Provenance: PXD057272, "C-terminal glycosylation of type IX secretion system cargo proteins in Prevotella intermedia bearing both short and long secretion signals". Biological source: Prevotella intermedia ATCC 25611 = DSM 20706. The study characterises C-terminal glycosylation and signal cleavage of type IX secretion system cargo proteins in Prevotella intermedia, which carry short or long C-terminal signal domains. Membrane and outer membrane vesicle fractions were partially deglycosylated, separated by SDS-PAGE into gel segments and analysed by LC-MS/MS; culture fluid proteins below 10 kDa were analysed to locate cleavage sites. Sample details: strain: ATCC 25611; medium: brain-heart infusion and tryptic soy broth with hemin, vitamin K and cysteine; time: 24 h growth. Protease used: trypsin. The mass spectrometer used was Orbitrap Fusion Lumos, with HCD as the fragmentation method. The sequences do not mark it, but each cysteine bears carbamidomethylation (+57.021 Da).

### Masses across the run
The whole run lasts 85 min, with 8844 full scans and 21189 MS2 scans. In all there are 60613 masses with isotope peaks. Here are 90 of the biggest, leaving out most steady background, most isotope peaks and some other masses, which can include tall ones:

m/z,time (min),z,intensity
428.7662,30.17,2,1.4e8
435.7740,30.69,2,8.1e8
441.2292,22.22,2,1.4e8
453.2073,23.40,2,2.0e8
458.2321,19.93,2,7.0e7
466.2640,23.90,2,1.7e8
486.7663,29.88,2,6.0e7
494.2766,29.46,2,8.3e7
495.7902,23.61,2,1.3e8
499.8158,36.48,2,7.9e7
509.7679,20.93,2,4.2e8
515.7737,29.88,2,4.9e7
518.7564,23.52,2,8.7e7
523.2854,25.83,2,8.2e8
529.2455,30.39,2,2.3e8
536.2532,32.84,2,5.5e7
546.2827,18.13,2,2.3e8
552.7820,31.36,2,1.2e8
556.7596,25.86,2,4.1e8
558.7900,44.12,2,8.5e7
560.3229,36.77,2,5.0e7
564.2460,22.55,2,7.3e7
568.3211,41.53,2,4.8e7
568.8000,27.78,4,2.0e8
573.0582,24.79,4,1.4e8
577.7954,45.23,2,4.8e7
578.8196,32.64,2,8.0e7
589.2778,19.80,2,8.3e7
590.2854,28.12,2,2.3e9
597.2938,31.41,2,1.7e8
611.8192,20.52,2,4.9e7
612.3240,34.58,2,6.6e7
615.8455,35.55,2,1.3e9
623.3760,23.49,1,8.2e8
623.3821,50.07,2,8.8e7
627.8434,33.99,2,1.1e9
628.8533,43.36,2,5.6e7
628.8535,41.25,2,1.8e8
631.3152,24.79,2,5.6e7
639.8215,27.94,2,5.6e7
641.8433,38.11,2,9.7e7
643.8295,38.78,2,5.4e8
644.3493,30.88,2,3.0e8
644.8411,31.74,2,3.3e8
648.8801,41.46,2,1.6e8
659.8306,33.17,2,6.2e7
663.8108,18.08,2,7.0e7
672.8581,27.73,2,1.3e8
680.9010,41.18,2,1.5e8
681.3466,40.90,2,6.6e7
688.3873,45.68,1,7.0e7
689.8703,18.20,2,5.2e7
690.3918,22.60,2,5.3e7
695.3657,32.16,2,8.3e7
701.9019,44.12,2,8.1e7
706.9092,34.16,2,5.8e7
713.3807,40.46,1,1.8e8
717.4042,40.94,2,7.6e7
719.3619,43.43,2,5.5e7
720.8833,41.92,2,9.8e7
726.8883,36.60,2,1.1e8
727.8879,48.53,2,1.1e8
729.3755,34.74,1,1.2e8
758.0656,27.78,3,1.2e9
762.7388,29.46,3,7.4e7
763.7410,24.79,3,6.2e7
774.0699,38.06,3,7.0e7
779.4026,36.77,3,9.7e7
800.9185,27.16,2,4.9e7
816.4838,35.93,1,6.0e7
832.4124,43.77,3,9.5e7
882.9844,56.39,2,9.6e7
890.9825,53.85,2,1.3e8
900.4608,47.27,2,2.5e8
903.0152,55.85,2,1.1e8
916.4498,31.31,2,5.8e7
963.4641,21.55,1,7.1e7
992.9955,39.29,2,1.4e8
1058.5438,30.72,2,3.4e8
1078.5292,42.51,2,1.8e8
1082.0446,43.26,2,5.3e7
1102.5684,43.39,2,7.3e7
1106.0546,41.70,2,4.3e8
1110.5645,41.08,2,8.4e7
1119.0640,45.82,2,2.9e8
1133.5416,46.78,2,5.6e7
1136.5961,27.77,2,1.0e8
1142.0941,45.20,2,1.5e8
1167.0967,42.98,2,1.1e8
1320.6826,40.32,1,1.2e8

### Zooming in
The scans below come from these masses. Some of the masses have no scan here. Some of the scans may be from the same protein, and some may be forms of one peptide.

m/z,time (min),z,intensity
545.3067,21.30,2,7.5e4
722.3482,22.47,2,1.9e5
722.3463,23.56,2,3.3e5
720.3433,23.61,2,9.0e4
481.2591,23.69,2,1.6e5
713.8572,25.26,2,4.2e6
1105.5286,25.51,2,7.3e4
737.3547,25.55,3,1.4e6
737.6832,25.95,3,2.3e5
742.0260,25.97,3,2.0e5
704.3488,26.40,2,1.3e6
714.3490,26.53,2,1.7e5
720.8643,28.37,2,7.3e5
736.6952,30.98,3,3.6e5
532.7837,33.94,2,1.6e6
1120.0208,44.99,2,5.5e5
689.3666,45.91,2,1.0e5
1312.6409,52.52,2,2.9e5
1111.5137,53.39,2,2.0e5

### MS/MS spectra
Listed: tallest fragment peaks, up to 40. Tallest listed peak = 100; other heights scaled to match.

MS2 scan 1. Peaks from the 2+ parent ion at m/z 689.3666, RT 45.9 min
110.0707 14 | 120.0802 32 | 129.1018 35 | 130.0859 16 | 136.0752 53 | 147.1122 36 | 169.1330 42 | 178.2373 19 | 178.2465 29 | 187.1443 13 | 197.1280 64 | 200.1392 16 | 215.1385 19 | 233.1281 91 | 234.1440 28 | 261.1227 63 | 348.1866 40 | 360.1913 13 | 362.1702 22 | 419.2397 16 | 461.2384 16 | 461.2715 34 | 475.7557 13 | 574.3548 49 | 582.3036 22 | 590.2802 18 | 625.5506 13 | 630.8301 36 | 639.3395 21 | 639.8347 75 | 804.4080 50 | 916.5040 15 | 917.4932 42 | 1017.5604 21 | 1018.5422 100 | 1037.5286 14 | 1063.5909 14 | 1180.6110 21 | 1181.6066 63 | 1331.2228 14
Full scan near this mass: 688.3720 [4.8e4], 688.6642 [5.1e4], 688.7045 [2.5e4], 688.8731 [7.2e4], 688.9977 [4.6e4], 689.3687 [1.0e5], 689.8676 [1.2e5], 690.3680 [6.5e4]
Suggested sequence: VPYTLDN[Deamidated]LLNSK
Assignment confidence: 98%
Other candidates: none
Interpreted peaks: 129.1018 is y1-H2O+, 130.0859 is y1-NH3+, 136.0752 is immonium Y, 147.1122 is y1+, 169.1330 is a2+, 187.1443 is int TL-CO, 197.1280 is b2+, 215.1385 is int TL, 233.1281 is int PY-CO, 234.1440 is y2+, 261.1227 is int PY, 348.1866 is y3+, 360.1913 is b3+, 362.1702 is int PYT, 461.2384 is b4+, 461.2715 is y4+, 574.3548 is y5+, 582.3036 is y10-H2O++, 590.2802 is int PYTLD, 630.8301 is y11-H2O++, 639.8347 is y11++, 804.4080 is y7+, 917.4932 is y8+, 1018.5422 is y9+, 1181.6066 is y10+

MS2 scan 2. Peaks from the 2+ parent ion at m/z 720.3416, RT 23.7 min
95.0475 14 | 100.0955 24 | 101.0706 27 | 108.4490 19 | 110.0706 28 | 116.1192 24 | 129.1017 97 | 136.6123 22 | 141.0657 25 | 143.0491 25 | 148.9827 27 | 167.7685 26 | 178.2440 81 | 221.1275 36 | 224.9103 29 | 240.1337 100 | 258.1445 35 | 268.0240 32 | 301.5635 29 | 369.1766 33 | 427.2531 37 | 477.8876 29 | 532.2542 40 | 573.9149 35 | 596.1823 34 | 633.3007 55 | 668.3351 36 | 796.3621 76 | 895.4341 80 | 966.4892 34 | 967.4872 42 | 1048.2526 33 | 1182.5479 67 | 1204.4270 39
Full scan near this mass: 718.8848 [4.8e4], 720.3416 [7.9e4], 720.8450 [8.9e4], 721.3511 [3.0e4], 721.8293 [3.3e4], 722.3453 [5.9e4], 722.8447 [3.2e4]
Suggested sequence: EKESAVYTPM[Dioxidation]PR
Assignment confidence: 85%
Other candidates: none
Interpreted peaks: 240.1337 is b2-H2O+, 258.1445 is b2+, 369.1766 is b3-H2O+, 532.2542 is y4+, 633.3007 is y5+, 796.3621 is y6+, 895.4341 is y7+, 1182.5479 is y10+

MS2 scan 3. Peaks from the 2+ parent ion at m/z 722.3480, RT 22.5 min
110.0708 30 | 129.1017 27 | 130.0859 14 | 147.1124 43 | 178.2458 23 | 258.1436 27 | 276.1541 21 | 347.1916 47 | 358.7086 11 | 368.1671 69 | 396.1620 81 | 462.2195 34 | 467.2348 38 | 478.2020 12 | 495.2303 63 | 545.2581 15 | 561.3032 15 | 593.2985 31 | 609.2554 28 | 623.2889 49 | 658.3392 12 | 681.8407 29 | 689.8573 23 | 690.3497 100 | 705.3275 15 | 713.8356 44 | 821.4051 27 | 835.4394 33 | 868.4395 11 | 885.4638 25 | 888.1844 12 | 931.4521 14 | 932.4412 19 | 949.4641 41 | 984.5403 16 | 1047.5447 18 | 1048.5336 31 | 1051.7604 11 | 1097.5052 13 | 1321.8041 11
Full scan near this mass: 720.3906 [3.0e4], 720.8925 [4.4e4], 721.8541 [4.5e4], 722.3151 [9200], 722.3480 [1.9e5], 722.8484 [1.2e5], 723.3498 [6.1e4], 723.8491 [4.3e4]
Suggested sequence: SGNHVQVIM[Oxidation]N[Deamidated]AEK
Assignment confidence: 99%
Other candidates: none
Interpreted peaks: 110.0708 is immonium H, 129.1017 is y1-H2O+, 130.0859 is y1-NH3+, 147.1124 is y1+, 258.1436 is y2-H2O+, 276.1541 is y2+, 347.1916 is y3+, 368.1671 is a4+, 396.1620 is b4+, 462.2195 is y4+, 467.2348 is a5+, 478.2020 is b5-NH3+, 495.2303 is b5+, 545.2581 is y5-CH4SO+, 561.3032 is y10-CH4SO++, 593.2985 is y10++, 609.2554 is y5+, 623.2889 is b6+, 658.3392 is y6-CH4SO+, 690.3497 is prec-CH4SO++, 705.3275 is b7-NH3+, 713.8356 is prec-NH3++, 821.4051 is y7+, 835.4394 is b8+, 885.4638 is y8-CH4SO+, 931.4521 is y8-H2O+, 932.4412 is y8-NH3+, 949.4641 is y8+, 984.5403 is y9-CH4SO+, 1048.5336 is y9+, 1097.5052 is b10+

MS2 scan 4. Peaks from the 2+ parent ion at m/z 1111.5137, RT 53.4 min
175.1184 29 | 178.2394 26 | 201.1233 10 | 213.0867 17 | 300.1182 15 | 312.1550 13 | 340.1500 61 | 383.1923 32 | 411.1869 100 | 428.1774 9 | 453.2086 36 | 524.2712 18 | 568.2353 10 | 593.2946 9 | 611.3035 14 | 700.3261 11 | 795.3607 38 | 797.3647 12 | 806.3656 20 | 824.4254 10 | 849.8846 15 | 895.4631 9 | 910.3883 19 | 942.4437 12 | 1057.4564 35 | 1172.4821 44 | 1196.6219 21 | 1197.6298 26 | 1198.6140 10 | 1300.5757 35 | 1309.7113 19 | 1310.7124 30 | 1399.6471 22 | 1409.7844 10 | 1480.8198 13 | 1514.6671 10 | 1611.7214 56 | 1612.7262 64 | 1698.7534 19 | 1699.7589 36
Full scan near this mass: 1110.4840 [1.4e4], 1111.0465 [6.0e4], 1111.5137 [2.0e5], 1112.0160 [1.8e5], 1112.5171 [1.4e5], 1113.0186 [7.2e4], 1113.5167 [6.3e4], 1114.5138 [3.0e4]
Suggested sequence: [Gln->pyro-Glu]-QLDALSPDVKDFDNLDYDR
Assignment confidence: 99%
Other candidates: none
Interpreted peaks: 175.1184 is y1+, 201.1233 is int LS, 213.0867 is int PD, 300.1182 is int SPD, 312.1550 is a3+, 340.1500 is b3+, 383.1923 is a4+, 411.1869 is b4+, 453.2086 is y3+, 524.2712 is b5+, 568.2353 is y4+, 593.2946 is b6-H2O+, 611.3035 is b6+, 700.3261 is y11++, 795.3607 is y6+, 797.3647 is y13-H2O++, 806.3656 is y13++, 849.8846 is y14++, 910.3883 is y7+, 1057.4564 is y8+, 1172.4821 is y9+, 1300.5757 is y10+, 1399.6471 is y11+, 1514.6671 is y12+, 1611.7214 is y13+, 1612.7262 is y13+ isotope, 1698.7534 is y14+, 1699.7589 is y14+ isotope

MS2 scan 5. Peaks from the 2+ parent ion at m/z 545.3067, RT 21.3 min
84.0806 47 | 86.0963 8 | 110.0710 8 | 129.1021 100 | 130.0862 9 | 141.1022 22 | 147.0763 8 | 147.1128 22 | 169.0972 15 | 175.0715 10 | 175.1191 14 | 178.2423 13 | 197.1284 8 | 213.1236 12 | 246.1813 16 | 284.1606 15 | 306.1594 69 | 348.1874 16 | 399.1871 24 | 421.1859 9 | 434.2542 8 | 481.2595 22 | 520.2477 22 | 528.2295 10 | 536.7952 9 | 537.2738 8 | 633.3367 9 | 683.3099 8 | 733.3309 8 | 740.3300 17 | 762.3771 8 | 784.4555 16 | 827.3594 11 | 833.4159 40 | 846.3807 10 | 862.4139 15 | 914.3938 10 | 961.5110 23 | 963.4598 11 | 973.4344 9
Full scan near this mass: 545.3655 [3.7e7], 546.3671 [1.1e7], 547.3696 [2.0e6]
Suggested sequence: KKAELVDMR
Assignment confidence: 99%
Other candidates: none
Interpreted peaks: 84.0806 is immonium K-NH3, 86.0963 is immonium L/I, 175.1191 is y1+, 306.1594 is y2+, 421.1859 is y3+, 481.2595 is y8++, 536.7952 is prec-NH3++, 633.3367 is y5+, 762.3771 is y6+, 784.4555 is b7+, 833.4159 is y7+, 961.5110 is y8+

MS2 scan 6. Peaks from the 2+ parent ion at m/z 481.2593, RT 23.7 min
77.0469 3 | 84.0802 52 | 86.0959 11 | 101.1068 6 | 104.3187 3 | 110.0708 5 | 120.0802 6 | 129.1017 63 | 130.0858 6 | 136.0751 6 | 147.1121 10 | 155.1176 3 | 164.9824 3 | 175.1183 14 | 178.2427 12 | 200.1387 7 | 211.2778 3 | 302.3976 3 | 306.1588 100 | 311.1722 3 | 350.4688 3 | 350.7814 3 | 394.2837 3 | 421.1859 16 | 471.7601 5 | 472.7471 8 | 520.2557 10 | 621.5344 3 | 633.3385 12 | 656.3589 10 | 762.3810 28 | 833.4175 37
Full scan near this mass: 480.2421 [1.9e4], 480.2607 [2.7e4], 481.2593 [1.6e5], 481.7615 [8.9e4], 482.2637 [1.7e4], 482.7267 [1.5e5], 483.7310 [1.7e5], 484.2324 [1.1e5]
Compared with scan 5, the neutral mass is about 128.09 Da lighter. Shared peaks include scan 5's y1+, y2+, y3+, y5+, y6+ and y7+. Shifted by that mass: that scan's b7+ to 656.3589 (b6+ here).
Suggested sequence: KAELVDMR
Assignment confidence: 99%
Other candidates: none
Interpreted peaks: 84.0802 is immonium K-NH3, 86.0959 is immonium L/I, 101.1068 is a1+, 175.1183 is y1+, 200.1387 is b2+, 306.1588 is y2+, 311.1722 is b3-H2O+, 421.1859 is y3+, 472.7471 is prec-NH3++, 520.2557 is y4+, 633.3385 is y5+, 656.3589 is b6+, 762.3810 is y6+, 833.4175 is y7+

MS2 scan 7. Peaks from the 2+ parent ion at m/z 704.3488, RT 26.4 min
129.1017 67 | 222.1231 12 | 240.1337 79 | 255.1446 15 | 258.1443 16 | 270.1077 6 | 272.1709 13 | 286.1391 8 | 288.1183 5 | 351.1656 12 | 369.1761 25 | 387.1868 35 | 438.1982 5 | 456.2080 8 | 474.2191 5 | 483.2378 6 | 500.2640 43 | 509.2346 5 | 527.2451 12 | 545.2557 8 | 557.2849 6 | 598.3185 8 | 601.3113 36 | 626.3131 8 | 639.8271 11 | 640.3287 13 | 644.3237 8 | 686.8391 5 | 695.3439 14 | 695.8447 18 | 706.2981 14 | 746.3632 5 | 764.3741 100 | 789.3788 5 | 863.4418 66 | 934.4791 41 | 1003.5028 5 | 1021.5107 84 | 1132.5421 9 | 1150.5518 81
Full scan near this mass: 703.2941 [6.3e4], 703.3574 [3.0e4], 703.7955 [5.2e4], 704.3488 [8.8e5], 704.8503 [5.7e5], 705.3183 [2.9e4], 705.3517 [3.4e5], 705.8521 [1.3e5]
Compared with scan 2, this peptide measures about 31.99 Da lighter. The peaks in common include that scan's b2+. Moved by the same mass: scan 2's y4+ to 500.2640, y5+ to 601.3113, y6+ to 764.3741, y7+ to 863.4418, y10+ to 1150.5518.
Suggested sequence: EKESAVYTPMPR
Assignment confidence: 99%
Other candidates: none
Interpreted peaks: 240.1337 is b2-H2O+, 255.1446 is y2-NH3+, 258.1443 is b2+, 270.1077 is int ESA-H2O, 272.1709 is y2+, 288.1183 is int ESA, 369.1761 is b3-H2O+, 387.1868 is b3+, 456.2080 is b4-H2O+, 474.2191 is b4+, 483.2378 is y4-NH3+, 500.2640 is y4+, 527.2451 is b5-H2O+, 545.2557 is b5+, 601.3113 is y5+, 626.3131 is b6-H2O+, 639.8271 is y11++, 640.3287 is y11++ isotope, 644.3237 is b6+, 695.3439 is prec-H2O++, 695.8447 is prec-H2O++ isotope, 746.3632 is y6-H2O+, 764.3741 is y6+, 789.3788 is b7-H2O+, 863.4418 is y7+, 934.4791 is y8+, 1003.5028 is y9-H2O+, 1021.5107 is y9+, 1132.5421 is y10-H2O+, 1150.5518 is y10+

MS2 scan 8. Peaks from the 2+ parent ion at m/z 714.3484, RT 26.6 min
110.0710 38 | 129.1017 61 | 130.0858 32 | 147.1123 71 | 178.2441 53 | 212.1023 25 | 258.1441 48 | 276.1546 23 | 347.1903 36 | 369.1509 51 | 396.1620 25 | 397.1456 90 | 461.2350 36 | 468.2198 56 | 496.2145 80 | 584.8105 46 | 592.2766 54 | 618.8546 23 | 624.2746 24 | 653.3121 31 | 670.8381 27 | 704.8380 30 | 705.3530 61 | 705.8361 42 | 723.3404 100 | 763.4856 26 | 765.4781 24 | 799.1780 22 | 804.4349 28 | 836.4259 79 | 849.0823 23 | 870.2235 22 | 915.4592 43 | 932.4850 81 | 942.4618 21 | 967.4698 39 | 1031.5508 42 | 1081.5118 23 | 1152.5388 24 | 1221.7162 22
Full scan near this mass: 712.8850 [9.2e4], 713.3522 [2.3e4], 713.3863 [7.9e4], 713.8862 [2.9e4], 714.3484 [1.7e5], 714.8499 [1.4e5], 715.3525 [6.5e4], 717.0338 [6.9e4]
Compared with scan 3, this peptide measures about 16.00 Da lighter. The peaks in common include that scan's y1+, y2+ and y3+. Shifted by that mass: scan 3's b10+ to 1081.5118.
Suggested sequence: SGN[Deamidated]HVQVIMNAEK
Assignment confidence: 95%
Other candidates: none
Interpreted peaks: 110.0710 is immonium H, 129.1017 is y1-H2O+, 130.0858 is y1-NH3+, 147.1123 is y1+, 258.1441 is y2-H2O+, 276.1546 is y2+, 347.1903 is y3+, 369.1509 is a4+, 397.1456 is b4+, 461.2350 is y4+, 468.2198 is a5+, 496.2145 is b5+, 584.8105 is y10++, 592.2766 is y5+, 624.2746 is b6+, 670.8381 is y12++, 705.3530 is y6+, 705.8361 is prec-NH3++, 723.3404 is b7+, 804.4349 is y7+, 836.4259 is b8+, 915.4592 is y8-NH3+, 932.4850 is y8+, 967.4698 is b9+, 1031.5508 is y9+, 1081.5118 is b10+, 1152.5388 is b11+

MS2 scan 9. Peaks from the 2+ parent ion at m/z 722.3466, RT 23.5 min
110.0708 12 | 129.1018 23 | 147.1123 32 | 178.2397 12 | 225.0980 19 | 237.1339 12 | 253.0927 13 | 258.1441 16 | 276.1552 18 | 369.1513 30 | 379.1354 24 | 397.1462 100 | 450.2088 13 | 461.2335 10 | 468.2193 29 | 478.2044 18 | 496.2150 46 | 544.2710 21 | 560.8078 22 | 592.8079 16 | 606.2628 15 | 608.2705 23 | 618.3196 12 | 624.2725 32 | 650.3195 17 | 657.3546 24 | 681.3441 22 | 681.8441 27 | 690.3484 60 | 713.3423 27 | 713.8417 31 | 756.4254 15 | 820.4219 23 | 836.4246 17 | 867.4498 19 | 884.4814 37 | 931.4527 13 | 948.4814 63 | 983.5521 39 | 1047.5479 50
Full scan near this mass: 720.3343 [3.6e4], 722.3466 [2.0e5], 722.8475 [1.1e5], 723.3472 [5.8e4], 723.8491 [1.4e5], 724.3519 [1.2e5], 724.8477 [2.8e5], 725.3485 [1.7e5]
Against scan 8, this peptide measures about 16.00 Da heavier. The peaks in common include scan 8's b4+, b5+, b6+, b8+, y1+, y2+ and y4+. Shifted by that mass, divided by the ion's charge: that scan's y5+ to 608.2705, y7+ to 820.4219, y8+ to 948.4814, y9+ to 1047.5479, y10++ to 592.8079.
Suggested sequence: SGN[Deamidated]HVQVIM[Oxidation]NAEK
Assignment confidence: 98%
Other candidates: none
Interpreted peaks: 110.0708 is immonium H, 129.1018 is y1-H2O+, 147.1123 is y1+, 225.0980 is int N[Deamidated]H-CO, 237.1339 is int HV, 253.0927 is int N[Deamidated]H, 258.1441 is y2-H2O+, 276.1552 is y2+, 369.1513 is a4+, 379.1354 is b4-H2O+, 397.1462 is b4+, 461.2335 is y4+, 468.2193 is a5+, 478.2044 is b5-H2O+, 496.2150 is b5+, 544.2710 is y5-CH4SO+, 560.8078 is y10-CH4SO++, 592.8079 is y10++, 606.2628 is b6-H2O+, 608.2705 is y5+, 618.3196 is y11-CH4SO++, 624.2725 is b6+, 650.3195 is y11++, 657.3546 is y6-CH4SO+, 690.3484 is prec-CH4SO++, 713.3423 is prec-H2O++, 713.8417 is prec-H2O++ isotope, 756.4254 is y7-CH4SO+, 820.4219 is y7+, 836.4246 is b8+, 884.4814 is y8-CH4SO+, 931.4527 is y8-NH3+, 948.4814 is y8+, 983.5521 is y9-CH4SO+, 1047.5479 is y9+

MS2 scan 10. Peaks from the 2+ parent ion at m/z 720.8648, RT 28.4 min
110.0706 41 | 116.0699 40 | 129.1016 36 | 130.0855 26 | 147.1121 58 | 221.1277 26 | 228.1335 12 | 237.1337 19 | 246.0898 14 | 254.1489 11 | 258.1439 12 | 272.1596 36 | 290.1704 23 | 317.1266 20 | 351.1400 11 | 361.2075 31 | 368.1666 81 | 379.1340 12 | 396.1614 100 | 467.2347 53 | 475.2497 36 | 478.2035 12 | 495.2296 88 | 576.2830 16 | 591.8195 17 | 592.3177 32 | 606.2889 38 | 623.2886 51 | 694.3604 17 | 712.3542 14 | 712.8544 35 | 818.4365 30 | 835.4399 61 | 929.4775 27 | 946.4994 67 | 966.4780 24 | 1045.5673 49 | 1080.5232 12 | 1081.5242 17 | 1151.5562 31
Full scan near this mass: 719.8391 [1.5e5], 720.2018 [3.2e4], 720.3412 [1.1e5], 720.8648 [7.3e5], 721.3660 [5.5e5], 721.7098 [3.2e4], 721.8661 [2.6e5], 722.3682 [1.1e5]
Relative to scan 3, the neutral mass is about 2.97 Da lighter. Shared peaks include that scan's b4+, b5+, b6+, b8+ and y1+. Moved by the same mass, divided by the ion's charge: that scan's y5+ to 606.2889, y7+ to 818.4365, y8+ to 946.4994, y9+ to 1045.5673, y10++ to 591.8195.
Suggested sequence: SGNHVQVIMNAE[Methyl]K
Assignment confidence: 90%
Other candidates: none
Interpreted peaks: 110.0706 is immonium H, 129.1016 is y1-H2O+, 130.0855 is y1-NH3+, 147.1121 is y1+, 228.1335 is int VQ, 237.1337 is int HV, 246.0898 is int MN, 272.1596 is y2-H2O+, 290.1704 is y2+, 317.1266 is int MNA, 361.2075 is y3+, 368.1666 is a4+, 379.1340 is b4-NH3+, 396.1614 is b4+, 467.2347 is a5+, 475.2497 is y4+, 478.2035 is b5-NH3+, 495.2296 is b5+, 576.2830 is b11++, 591.8195 is y10++, 606.2889 is y5+, 623.2886 is b6+, 712.3542 is prec-NH3++, 818.4365 is y7+, 835.4399 is b8+, 929.4775 is y8-NH3+, 946.4994 is y8+, 966.4780 is b9+, 1045.5673 is y9+, 1080.5232 is b10+, 1151.5562 is b11+

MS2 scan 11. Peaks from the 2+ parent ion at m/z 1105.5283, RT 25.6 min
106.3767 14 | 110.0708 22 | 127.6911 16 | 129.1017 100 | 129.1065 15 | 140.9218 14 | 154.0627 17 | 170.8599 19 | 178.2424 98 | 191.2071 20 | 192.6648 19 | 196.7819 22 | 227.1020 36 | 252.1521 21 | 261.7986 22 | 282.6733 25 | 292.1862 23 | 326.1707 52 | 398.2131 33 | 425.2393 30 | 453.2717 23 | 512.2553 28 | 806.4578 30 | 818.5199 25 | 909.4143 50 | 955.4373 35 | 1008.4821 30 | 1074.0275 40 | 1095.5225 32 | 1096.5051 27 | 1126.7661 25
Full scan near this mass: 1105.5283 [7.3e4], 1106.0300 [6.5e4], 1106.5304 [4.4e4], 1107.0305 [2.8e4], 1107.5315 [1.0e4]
Suggested sequence: ATKPEVVM[Oxidation]QDSVAYYNHNK
Assignment confidence: 90%
Other candidates: none
Interpreted peaks: 110.0708 is immonium H, 129.1017 is y1-H2O+, 326.1707 is int PEV, 398.2131 is y3+, 425.2393 is int PEVV, 512.2553 is y4+, 909.4143 is y7+, 955.4373 is y16++, 1008.4821 is y8+, 1095.5225 is y9+

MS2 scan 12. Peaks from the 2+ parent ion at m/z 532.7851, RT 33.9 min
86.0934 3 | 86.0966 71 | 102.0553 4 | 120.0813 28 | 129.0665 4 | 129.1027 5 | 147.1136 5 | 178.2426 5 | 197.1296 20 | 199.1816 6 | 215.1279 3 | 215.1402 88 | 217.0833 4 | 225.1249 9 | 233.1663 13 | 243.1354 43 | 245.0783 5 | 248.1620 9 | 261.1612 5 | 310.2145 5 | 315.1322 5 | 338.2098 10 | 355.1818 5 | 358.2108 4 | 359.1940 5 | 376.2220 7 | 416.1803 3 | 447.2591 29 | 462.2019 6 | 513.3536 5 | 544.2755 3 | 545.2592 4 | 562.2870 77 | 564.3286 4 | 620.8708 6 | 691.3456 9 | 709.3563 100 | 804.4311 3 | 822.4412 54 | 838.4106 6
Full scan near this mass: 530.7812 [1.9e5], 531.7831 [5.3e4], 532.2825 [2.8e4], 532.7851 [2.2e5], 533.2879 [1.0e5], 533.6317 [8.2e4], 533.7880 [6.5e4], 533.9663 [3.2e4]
Suggested sequence: EIIFDAQTK
Assignment confidence: 99%
Other candidates: none
Interpreted peaks: 86.0966 is immonium L/I, 102.0553 is a1+, 120.0813 is immonium F, 129.1027 is y1-H2O+, 147.1136 is y1+, 215.1279 is y4-H2O++, 215.1402 is a2+, 225.1249 is b2-H2O+, 233.1663 is int IF-CO, 243.1354 is b2+, 248.1620 is y2+, 261.1612 is int IF, 315.1322 is int DAQ, 338.2098 is b3-H2O+, 355.1818 is y6++, 358.2108 is y3-H2O+, 359.1940 is y3-NH3+, 376.2220 is y3+, 416.1803 is int DAQT, 447.2591 is y4+, 462.2019 is int FDAQ, 544.2755 is y5-H2O+, 545.2592 is y5-NH3+, 562.2870 is y5+, 691.3456 is y6-H2O+, 709.3563 is y6+, 804.4311 is y7-H2O+, 822.4412 is y7+

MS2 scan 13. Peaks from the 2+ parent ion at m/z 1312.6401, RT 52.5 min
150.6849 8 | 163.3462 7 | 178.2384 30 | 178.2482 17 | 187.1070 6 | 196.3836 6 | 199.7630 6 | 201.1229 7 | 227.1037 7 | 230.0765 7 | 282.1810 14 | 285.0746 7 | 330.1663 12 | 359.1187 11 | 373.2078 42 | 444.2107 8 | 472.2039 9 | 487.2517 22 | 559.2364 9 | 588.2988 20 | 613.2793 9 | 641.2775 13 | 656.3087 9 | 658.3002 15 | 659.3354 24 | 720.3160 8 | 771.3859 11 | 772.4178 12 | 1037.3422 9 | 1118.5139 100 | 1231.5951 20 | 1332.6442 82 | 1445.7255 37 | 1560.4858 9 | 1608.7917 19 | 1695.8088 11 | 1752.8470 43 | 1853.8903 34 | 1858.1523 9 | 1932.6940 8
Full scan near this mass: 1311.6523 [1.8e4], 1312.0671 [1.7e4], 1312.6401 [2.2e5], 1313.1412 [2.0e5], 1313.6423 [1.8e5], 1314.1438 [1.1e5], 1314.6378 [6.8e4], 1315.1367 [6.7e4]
Suggested sequence: VSLENDLTGSYITIGCELATNPEK
Assignment confidence: 99%
Other candidates: none
Interpreted peaks: 187.1070 is b2+, 201.1229 is int SL, 227.1037 is int PE, 230.0765 is int ND, 282.1810 is b3-H2O+, 330.1663 is int SLE, 359.1187 is int END, 373.2078 is y3+, 444.2107 is int SLEN, 472.2039 is int LEND, 487.2517 is y4+, 588.2988 is y5+, 641.2775 is b6-NH3+, 658.3002 is b6+, 659.3354 is y6+, 771.3859 is b7+, 772.4178 is y7+, 1118.5139 is y10+, 1231.5951 is y11+, 1332.6442 is y12+, 1445.7255 is y13+, 1608.7917 is y14+, 1695.8088 is y15+, 1752.8470 is y16+, 1853.8903 is y17+

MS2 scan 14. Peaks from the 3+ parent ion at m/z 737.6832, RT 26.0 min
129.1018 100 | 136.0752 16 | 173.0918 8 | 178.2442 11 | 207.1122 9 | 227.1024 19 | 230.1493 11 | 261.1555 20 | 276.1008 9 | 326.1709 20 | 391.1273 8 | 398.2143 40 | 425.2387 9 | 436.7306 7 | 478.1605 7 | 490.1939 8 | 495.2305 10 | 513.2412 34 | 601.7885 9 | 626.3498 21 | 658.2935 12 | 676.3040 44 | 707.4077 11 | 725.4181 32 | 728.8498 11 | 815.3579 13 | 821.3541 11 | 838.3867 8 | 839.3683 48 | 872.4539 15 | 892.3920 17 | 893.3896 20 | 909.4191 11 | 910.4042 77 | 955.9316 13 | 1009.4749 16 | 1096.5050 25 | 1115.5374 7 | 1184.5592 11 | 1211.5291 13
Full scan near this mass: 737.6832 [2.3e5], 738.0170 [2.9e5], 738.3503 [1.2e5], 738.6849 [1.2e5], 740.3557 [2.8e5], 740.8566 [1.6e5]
Relative to scan 11, the neutral mass is about 0.99 Da heavier. Shared peaks include that scan's y3+. Moved by the same mass, divided by the ion's charge: that scan's y4+ to 513.2412, y7+ to 910.4042, y8+ to 1009.4749, y9+ to 1096.5050, y16++ to 955.9316.
Suggested sequence: ATKPEVVM[Oxidation]QDSVAYYN[Deamidated]HNK
Assignment confidence: 99%
Other candidates: none
Interpreted peaks: 129.1018 is y1-H2O+, 136.0752 is immonium Y, 173.0918 is b2+, 227.1024 is int PE, 230.1493 is int TK, 261.1555 is y2+, 276.1008 is int M[Oxidation]Q, 326.1709 is int PEV, 391.1273 is int M[Oxidation]QD, 398.2143 is y3+, 425.2387 is int PEVV, 436.7306 is b8++, 478.1605 is int M[Oxidation]QDS, 490.1939 is int VM[Oxidation]QD, 495.2305 is y4-H2O+, 513.2412 is y4+, 601.7885 is b11++, 626.3498 is b6+, 676.3040 is y5+, 707.4077 is b7-H2O+, 725.4181 is b7+, 839.3683 is y6+, 872.4539 is b8+, 910.4042 is y7+, 955.9316 is y16++, 1009.4749 is y8+, 1096.5050 is y9+, 1115.5374 is b10+, 1184.5592 is b11-H2O+, 1211.5291 is y10+

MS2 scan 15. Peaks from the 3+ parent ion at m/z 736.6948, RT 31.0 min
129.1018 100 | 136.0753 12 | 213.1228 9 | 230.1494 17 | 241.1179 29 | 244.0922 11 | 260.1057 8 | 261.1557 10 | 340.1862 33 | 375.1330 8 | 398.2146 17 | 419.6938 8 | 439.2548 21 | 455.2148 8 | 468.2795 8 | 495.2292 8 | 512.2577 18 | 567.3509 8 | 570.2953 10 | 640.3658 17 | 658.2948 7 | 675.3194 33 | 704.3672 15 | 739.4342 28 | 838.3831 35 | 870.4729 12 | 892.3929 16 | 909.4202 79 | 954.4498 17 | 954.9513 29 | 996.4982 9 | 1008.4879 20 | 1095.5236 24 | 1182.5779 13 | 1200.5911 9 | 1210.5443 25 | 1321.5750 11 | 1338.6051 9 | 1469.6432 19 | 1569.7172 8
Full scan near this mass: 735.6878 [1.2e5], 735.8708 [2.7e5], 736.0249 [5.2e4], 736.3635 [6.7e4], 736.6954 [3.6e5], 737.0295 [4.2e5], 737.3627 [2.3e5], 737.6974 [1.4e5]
Relative to scan 11, the neutral mass is about 1.98 Da lighter. Shared peaks include scan 11's y3+, y4+, y7+, y8+ and y9+. Moved by the same mass, divided by the ion's charge: that scan's y16++ to 954.4498.
Suggested sequence: ATKPE[Methyl]VVMQDSVAYYNHNK
Assignment confidence: 85%
Other candidates: none
Interpreted peaks: 129.1018 is y1-H2O+, 136.0753 is immonium Y, 213.1228 is int PE[Methyl]-CO, 230.1494 is int TK, 241.1179 is int PE[Methyl], 244.0922 is int QD, 260.1057 is int MQ, 261.1557 is y2+, 340.1862 is int PE[Methyl]V, 375.1330 is int MQD, 398.2146 is y3+, 419.6938 is y6++, 439.2548 is int PE[Methyl]VV, 455.2148 is y7++, 468.2795 is int KPE[Methyl]V, 495.2292 is y4-NH3+, 512.2577 is y4+, 570.2953 is int PE[Methyl]VVM, 640.3658 is b6+, 658.2948 is y5-NH3+, 675.3194 is y5+, 739.4342 is b7+, 838.3831 is y6+, 870.4729 is b8+, 892.3929 is y7-NH3+, 909.4202 is y7+, 954.4498 is y16++, 954.9513 is y16++ isotope, 1008.4879 is y8+, 1095.5236 is y9+, 1182.5779 is b11-H2O+, 1200.5911 is b11+, 1210.5443 is y10+, 1321.5750 is y11-NH3+, 1338.6051 is y11+, 1469.6432 is y12+

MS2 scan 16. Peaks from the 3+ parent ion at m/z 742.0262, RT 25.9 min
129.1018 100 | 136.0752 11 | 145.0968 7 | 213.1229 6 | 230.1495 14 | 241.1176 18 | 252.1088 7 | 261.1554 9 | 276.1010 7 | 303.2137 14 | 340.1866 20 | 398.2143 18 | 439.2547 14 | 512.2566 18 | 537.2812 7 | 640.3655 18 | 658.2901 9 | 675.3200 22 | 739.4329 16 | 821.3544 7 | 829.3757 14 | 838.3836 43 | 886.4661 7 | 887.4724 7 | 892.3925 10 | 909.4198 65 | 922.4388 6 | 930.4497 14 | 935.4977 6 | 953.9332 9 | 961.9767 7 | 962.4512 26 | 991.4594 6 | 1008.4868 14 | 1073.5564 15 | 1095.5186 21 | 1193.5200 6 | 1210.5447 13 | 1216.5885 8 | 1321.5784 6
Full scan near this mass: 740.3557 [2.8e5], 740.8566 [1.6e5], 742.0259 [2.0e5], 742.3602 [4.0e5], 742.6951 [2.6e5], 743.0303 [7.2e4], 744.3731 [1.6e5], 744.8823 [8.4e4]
Against scan 11, this peptide measures about 14.01 Da heavier. Recurring here: scan 11's y3+, y4+, y7+, y8+ and y9+. Moved by the same mass, divided by the ion's charge: that scan's y16++ to 962.4512.
Suggested sequence: ATKPE[Methyl]VVM[Oxidation]QDSVAYYNHNK
Assignment confidence: 85%
Other candidates: none
Interpreted peaks: 129.1018 is y1-H2O+, 136.0752 is immonium Y, 145.0968 is a2+, 213.1229 is int PE[Methyl]-CO, 230.1495 is int TK, 241.1176 is int PE[Methyl], 252.1088 is int NH, 261.1554 is y2+, 276.1010 is int M[Oxidation]Q, 340.1866 is int PE[Methyl]V, 398.2143 is y3+, 439.2547 is int PE[Methyl]VV, 512.2566 is y4+, 640.3655 is b6+, 658.2901 is y5-NH3+, 675.3200 is y5+, 739.4329 is b7+, 821.3544 is y6-NH3+, 838.3836 is y6+, 886.4661 is b8+, 887.4724 is b8+ isotope, 892.3925 is y7-NH3+, 909.4198 is y7+, 930.4497 is y16-CH4SO++, 953.9332 is y16-NH3++, 962.4512 is y16++, 991.4594 is y8-NH3+, 1008.4868 is y8+, 1095.5186 is y9+, 1193.5200 is y10-NH3+, 1210.5447 is y10+, 1216.5885 is b11+, 1321.5784 is y11-NH3+

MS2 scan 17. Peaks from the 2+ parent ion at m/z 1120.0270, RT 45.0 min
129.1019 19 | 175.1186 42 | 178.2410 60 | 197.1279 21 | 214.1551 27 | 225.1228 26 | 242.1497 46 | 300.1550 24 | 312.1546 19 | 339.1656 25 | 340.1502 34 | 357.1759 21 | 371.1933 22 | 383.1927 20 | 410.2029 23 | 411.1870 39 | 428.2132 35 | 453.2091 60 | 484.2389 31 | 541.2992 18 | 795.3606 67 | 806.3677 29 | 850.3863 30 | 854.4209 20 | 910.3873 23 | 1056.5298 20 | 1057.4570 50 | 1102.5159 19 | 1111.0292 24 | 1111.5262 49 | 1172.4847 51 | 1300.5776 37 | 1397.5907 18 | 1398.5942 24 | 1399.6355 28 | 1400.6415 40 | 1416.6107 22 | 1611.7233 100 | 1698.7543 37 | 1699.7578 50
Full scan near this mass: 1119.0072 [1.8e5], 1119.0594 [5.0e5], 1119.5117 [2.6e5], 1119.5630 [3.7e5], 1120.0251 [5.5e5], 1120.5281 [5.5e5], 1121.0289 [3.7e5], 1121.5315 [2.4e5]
Against scan 4, this peptide measures about 17.03 Da heavier. Shared peaks include scan 4's y7+, y8+, y9+, y10+, y11+, y13+, y13++ and y14+. Shifted by that mass: scan 4's b3+ to 357.1759, b4+ to 428.2132, b5+ to 541.2992.
Suggested sequence: QLDALSPDVKDFDNLDYDR
Assignment confidence: 99%
Other candidates: none
Interpreted peaks: 175.1186 is y1+, 214.1551 is a2+, 225.1228 is b2-NH3+, 242.1497 is b2+, 300.1550 is int LDA, 312.1546 is int PDV, 339.1656 is b3-H2O+, 340.1502 is b3-NH3+, 357.1759 is b3+, 410.2029 is b4-H2O+, 411.1870 is b4-NH3+, 428.2132 is b4+, 453.2091 is y3+, 541.2992 is b5+, 795.3606 is y6+, 806.3677 is y13++, 910.3873 is y7+, 1057.4570 is y8+, 1111.0292 is prec-H2O++, 1111.5262 is prec-H2O++ isotope, 1172.4847 is y9+, 1300.5776 is y10+, 1399.6355 is y11+, 1400.6415 is y11+ isotope, 1611.7233 is y13+, 1698.7543 is y14+, 1699.7578 is y14+ isotope

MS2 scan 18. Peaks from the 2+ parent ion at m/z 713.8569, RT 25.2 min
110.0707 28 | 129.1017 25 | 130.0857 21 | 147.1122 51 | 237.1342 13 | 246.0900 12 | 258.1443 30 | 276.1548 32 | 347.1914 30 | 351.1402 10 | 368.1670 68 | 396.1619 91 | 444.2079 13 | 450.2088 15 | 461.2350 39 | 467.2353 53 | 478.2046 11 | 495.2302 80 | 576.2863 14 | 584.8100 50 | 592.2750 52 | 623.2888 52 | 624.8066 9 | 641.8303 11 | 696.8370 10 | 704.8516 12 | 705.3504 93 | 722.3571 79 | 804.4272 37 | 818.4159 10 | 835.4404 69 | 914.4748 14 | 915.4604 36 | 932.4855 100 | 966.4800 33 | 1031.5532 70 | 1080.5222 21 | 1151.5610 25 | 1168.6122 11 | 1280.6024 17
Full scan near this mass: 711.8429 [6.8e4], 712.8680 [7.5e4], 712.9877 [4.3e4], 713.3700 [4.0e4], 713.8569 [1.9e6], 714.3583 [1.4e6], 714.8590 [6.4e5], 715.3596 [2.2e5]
Compared with scan 8, this peptide measures about 0.98 Da lighter. The peaks in common include that scan's y2+, y3+, y4+, y5+, y7+, y8+, y9+ and y10++. Shifted by that mass: scan 8's b4+ to 396.1619, b5+ to 495.2302, b6+ to 623.2888, b7+ to 722.3571, b8+ to 835.4404.
Suggested sequence: SGNHVQVIMNAEK
Assignment confidence: 99%
Other candidates: none
Interpreted peaks: 110.0707 is immonium H, 129.1017 is y1-H2O+, 130.0857 is y1-NH3+, 147.1122 is y1+, 237.1342 is int HV, 246.0900 is int MN, 258.1443 is y2-H2O+, 276.1548 is y2+, 347.1914 is y3+, 368.1670 is a4+, 396.1619 is b4+, 444.2079 is y4-NH3+, 461.2350 is y4+, 467.2353 is a5+, 478.2046 is b5-NH3+, 495.2302 is b5+, 576.2863 is b11++, 584.8100 is y10++, 592.2750 is y5+, 623.2888 is b6+, 641.8303 is y11++, 704.8516 is prec-H2O++, 722.3571 is b7+, 804.4272 is y7+, 818.4159 is b8-NH3+, 835.4404 is b8+, 914.4748 is y8-H2O+, 915.4604 is y8-NH3+, 932.4855 is y8+, 966.4800 is b9+, 1031.5532 is y9+, 1080.5222 is b10+, 1151.5610 is b11+, 1168.6122 is y10+, 1280.6024 is b12+

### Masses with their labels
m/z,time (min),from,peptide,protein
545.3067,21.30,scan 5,KKAELVDMR,Peptidase M16 (A0AAJ3RHN7)
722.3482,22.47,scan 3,SGNHVQVIM[Oxidation]N[Deamidated]AEK,Peptidase M16 (A0AAJ3RHN7)
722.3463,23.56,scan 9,SGN[Deamidated]HVQVIM[Oxidation]NAEK,Peptidase M16 (A0AAJ3RHN7)
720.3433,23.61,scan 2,EKESAVYTPM[Dioxidation]PR,Peptidase M16 (A0AAJ3RHN7)
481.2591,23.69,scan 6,KAELVDMR,Peptidase M16 (A0AAJ3RHN7)
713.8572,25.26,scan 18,SGNHVQVIMNAEK,Peptidase M16 (A0AAJ3RHN7)
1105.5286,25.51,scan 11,ATKPEVVM[Oxidation]QDSVAYYNHNK,Peptidase M16 (A0AAJ3RHN7)
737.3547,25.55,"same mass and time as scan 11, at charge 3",ATKPEVVM[Oxidation]QDSVAYYNHNK,Peptidase M16 (A0AAJ3RHN7)
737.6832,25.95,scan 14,ATKPEVVM[Oxidation]QDSVAYYN[Deamidated]HNK,Peptidase M16 (A0AAJ3RHN7)
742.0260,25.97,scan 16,ATKPE[Methyl]VVM[Oxidation]QDSVAYYNHNK,Peptidase M16 (A0AAJ3RHN7)
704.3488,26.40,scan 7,EKESAVYTPMPR,Peptidase M16 (A0AAJ3RHN7)
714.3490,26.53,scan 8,SGN[Deamidated]HVQVIMNAEK,Peptidase M16 (A0AAJ3RHN7)
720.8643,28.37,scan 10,SGNHVQVIMNAE[Methyl]K,Peptidase M16 (A0AAJ3RHN7)
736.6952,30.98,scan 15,ATKPE[Methyl]VVMQDSVAYYNHNK,Peptidase M16 (A0AAJ3RHN7)
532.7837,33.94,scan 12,EIIFDAQTK,Peptidase M16 (A0AAJ3RHN7)
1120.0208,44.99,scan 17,QLDALSPDVKDFDNLDYDR,Peptidase M16 (A0AAJ3RHN7)
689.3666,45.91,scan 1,VPYTLDN[Deamidated]LLNSK,Peptidase M16 (A0AAJ3RHN7)
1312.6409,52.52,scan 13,VSLENDLTGSYITIGCELATNPEK,Peptidase M16 (A0AAJ3RHN7)
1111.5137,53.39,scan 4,[Gln->pyro-Glu]-QLDALSPDVKDFDNLDYDR,Peptidase M16 (A0AAJ3RHN7)

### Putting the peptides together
- Scans 1, 2, 3, 4, 5, 6, 7, 8, 9, 10, 11, 12, 13, 14, 15, 16, 17 and 18: 9 peptides of Peptidase M16 (CTI16_09570, A0AAJ3RHN7). These scans cover residues 657-694, 738-746, 777-788, 804-839, 849-857 and 924-936 of its 939 residues.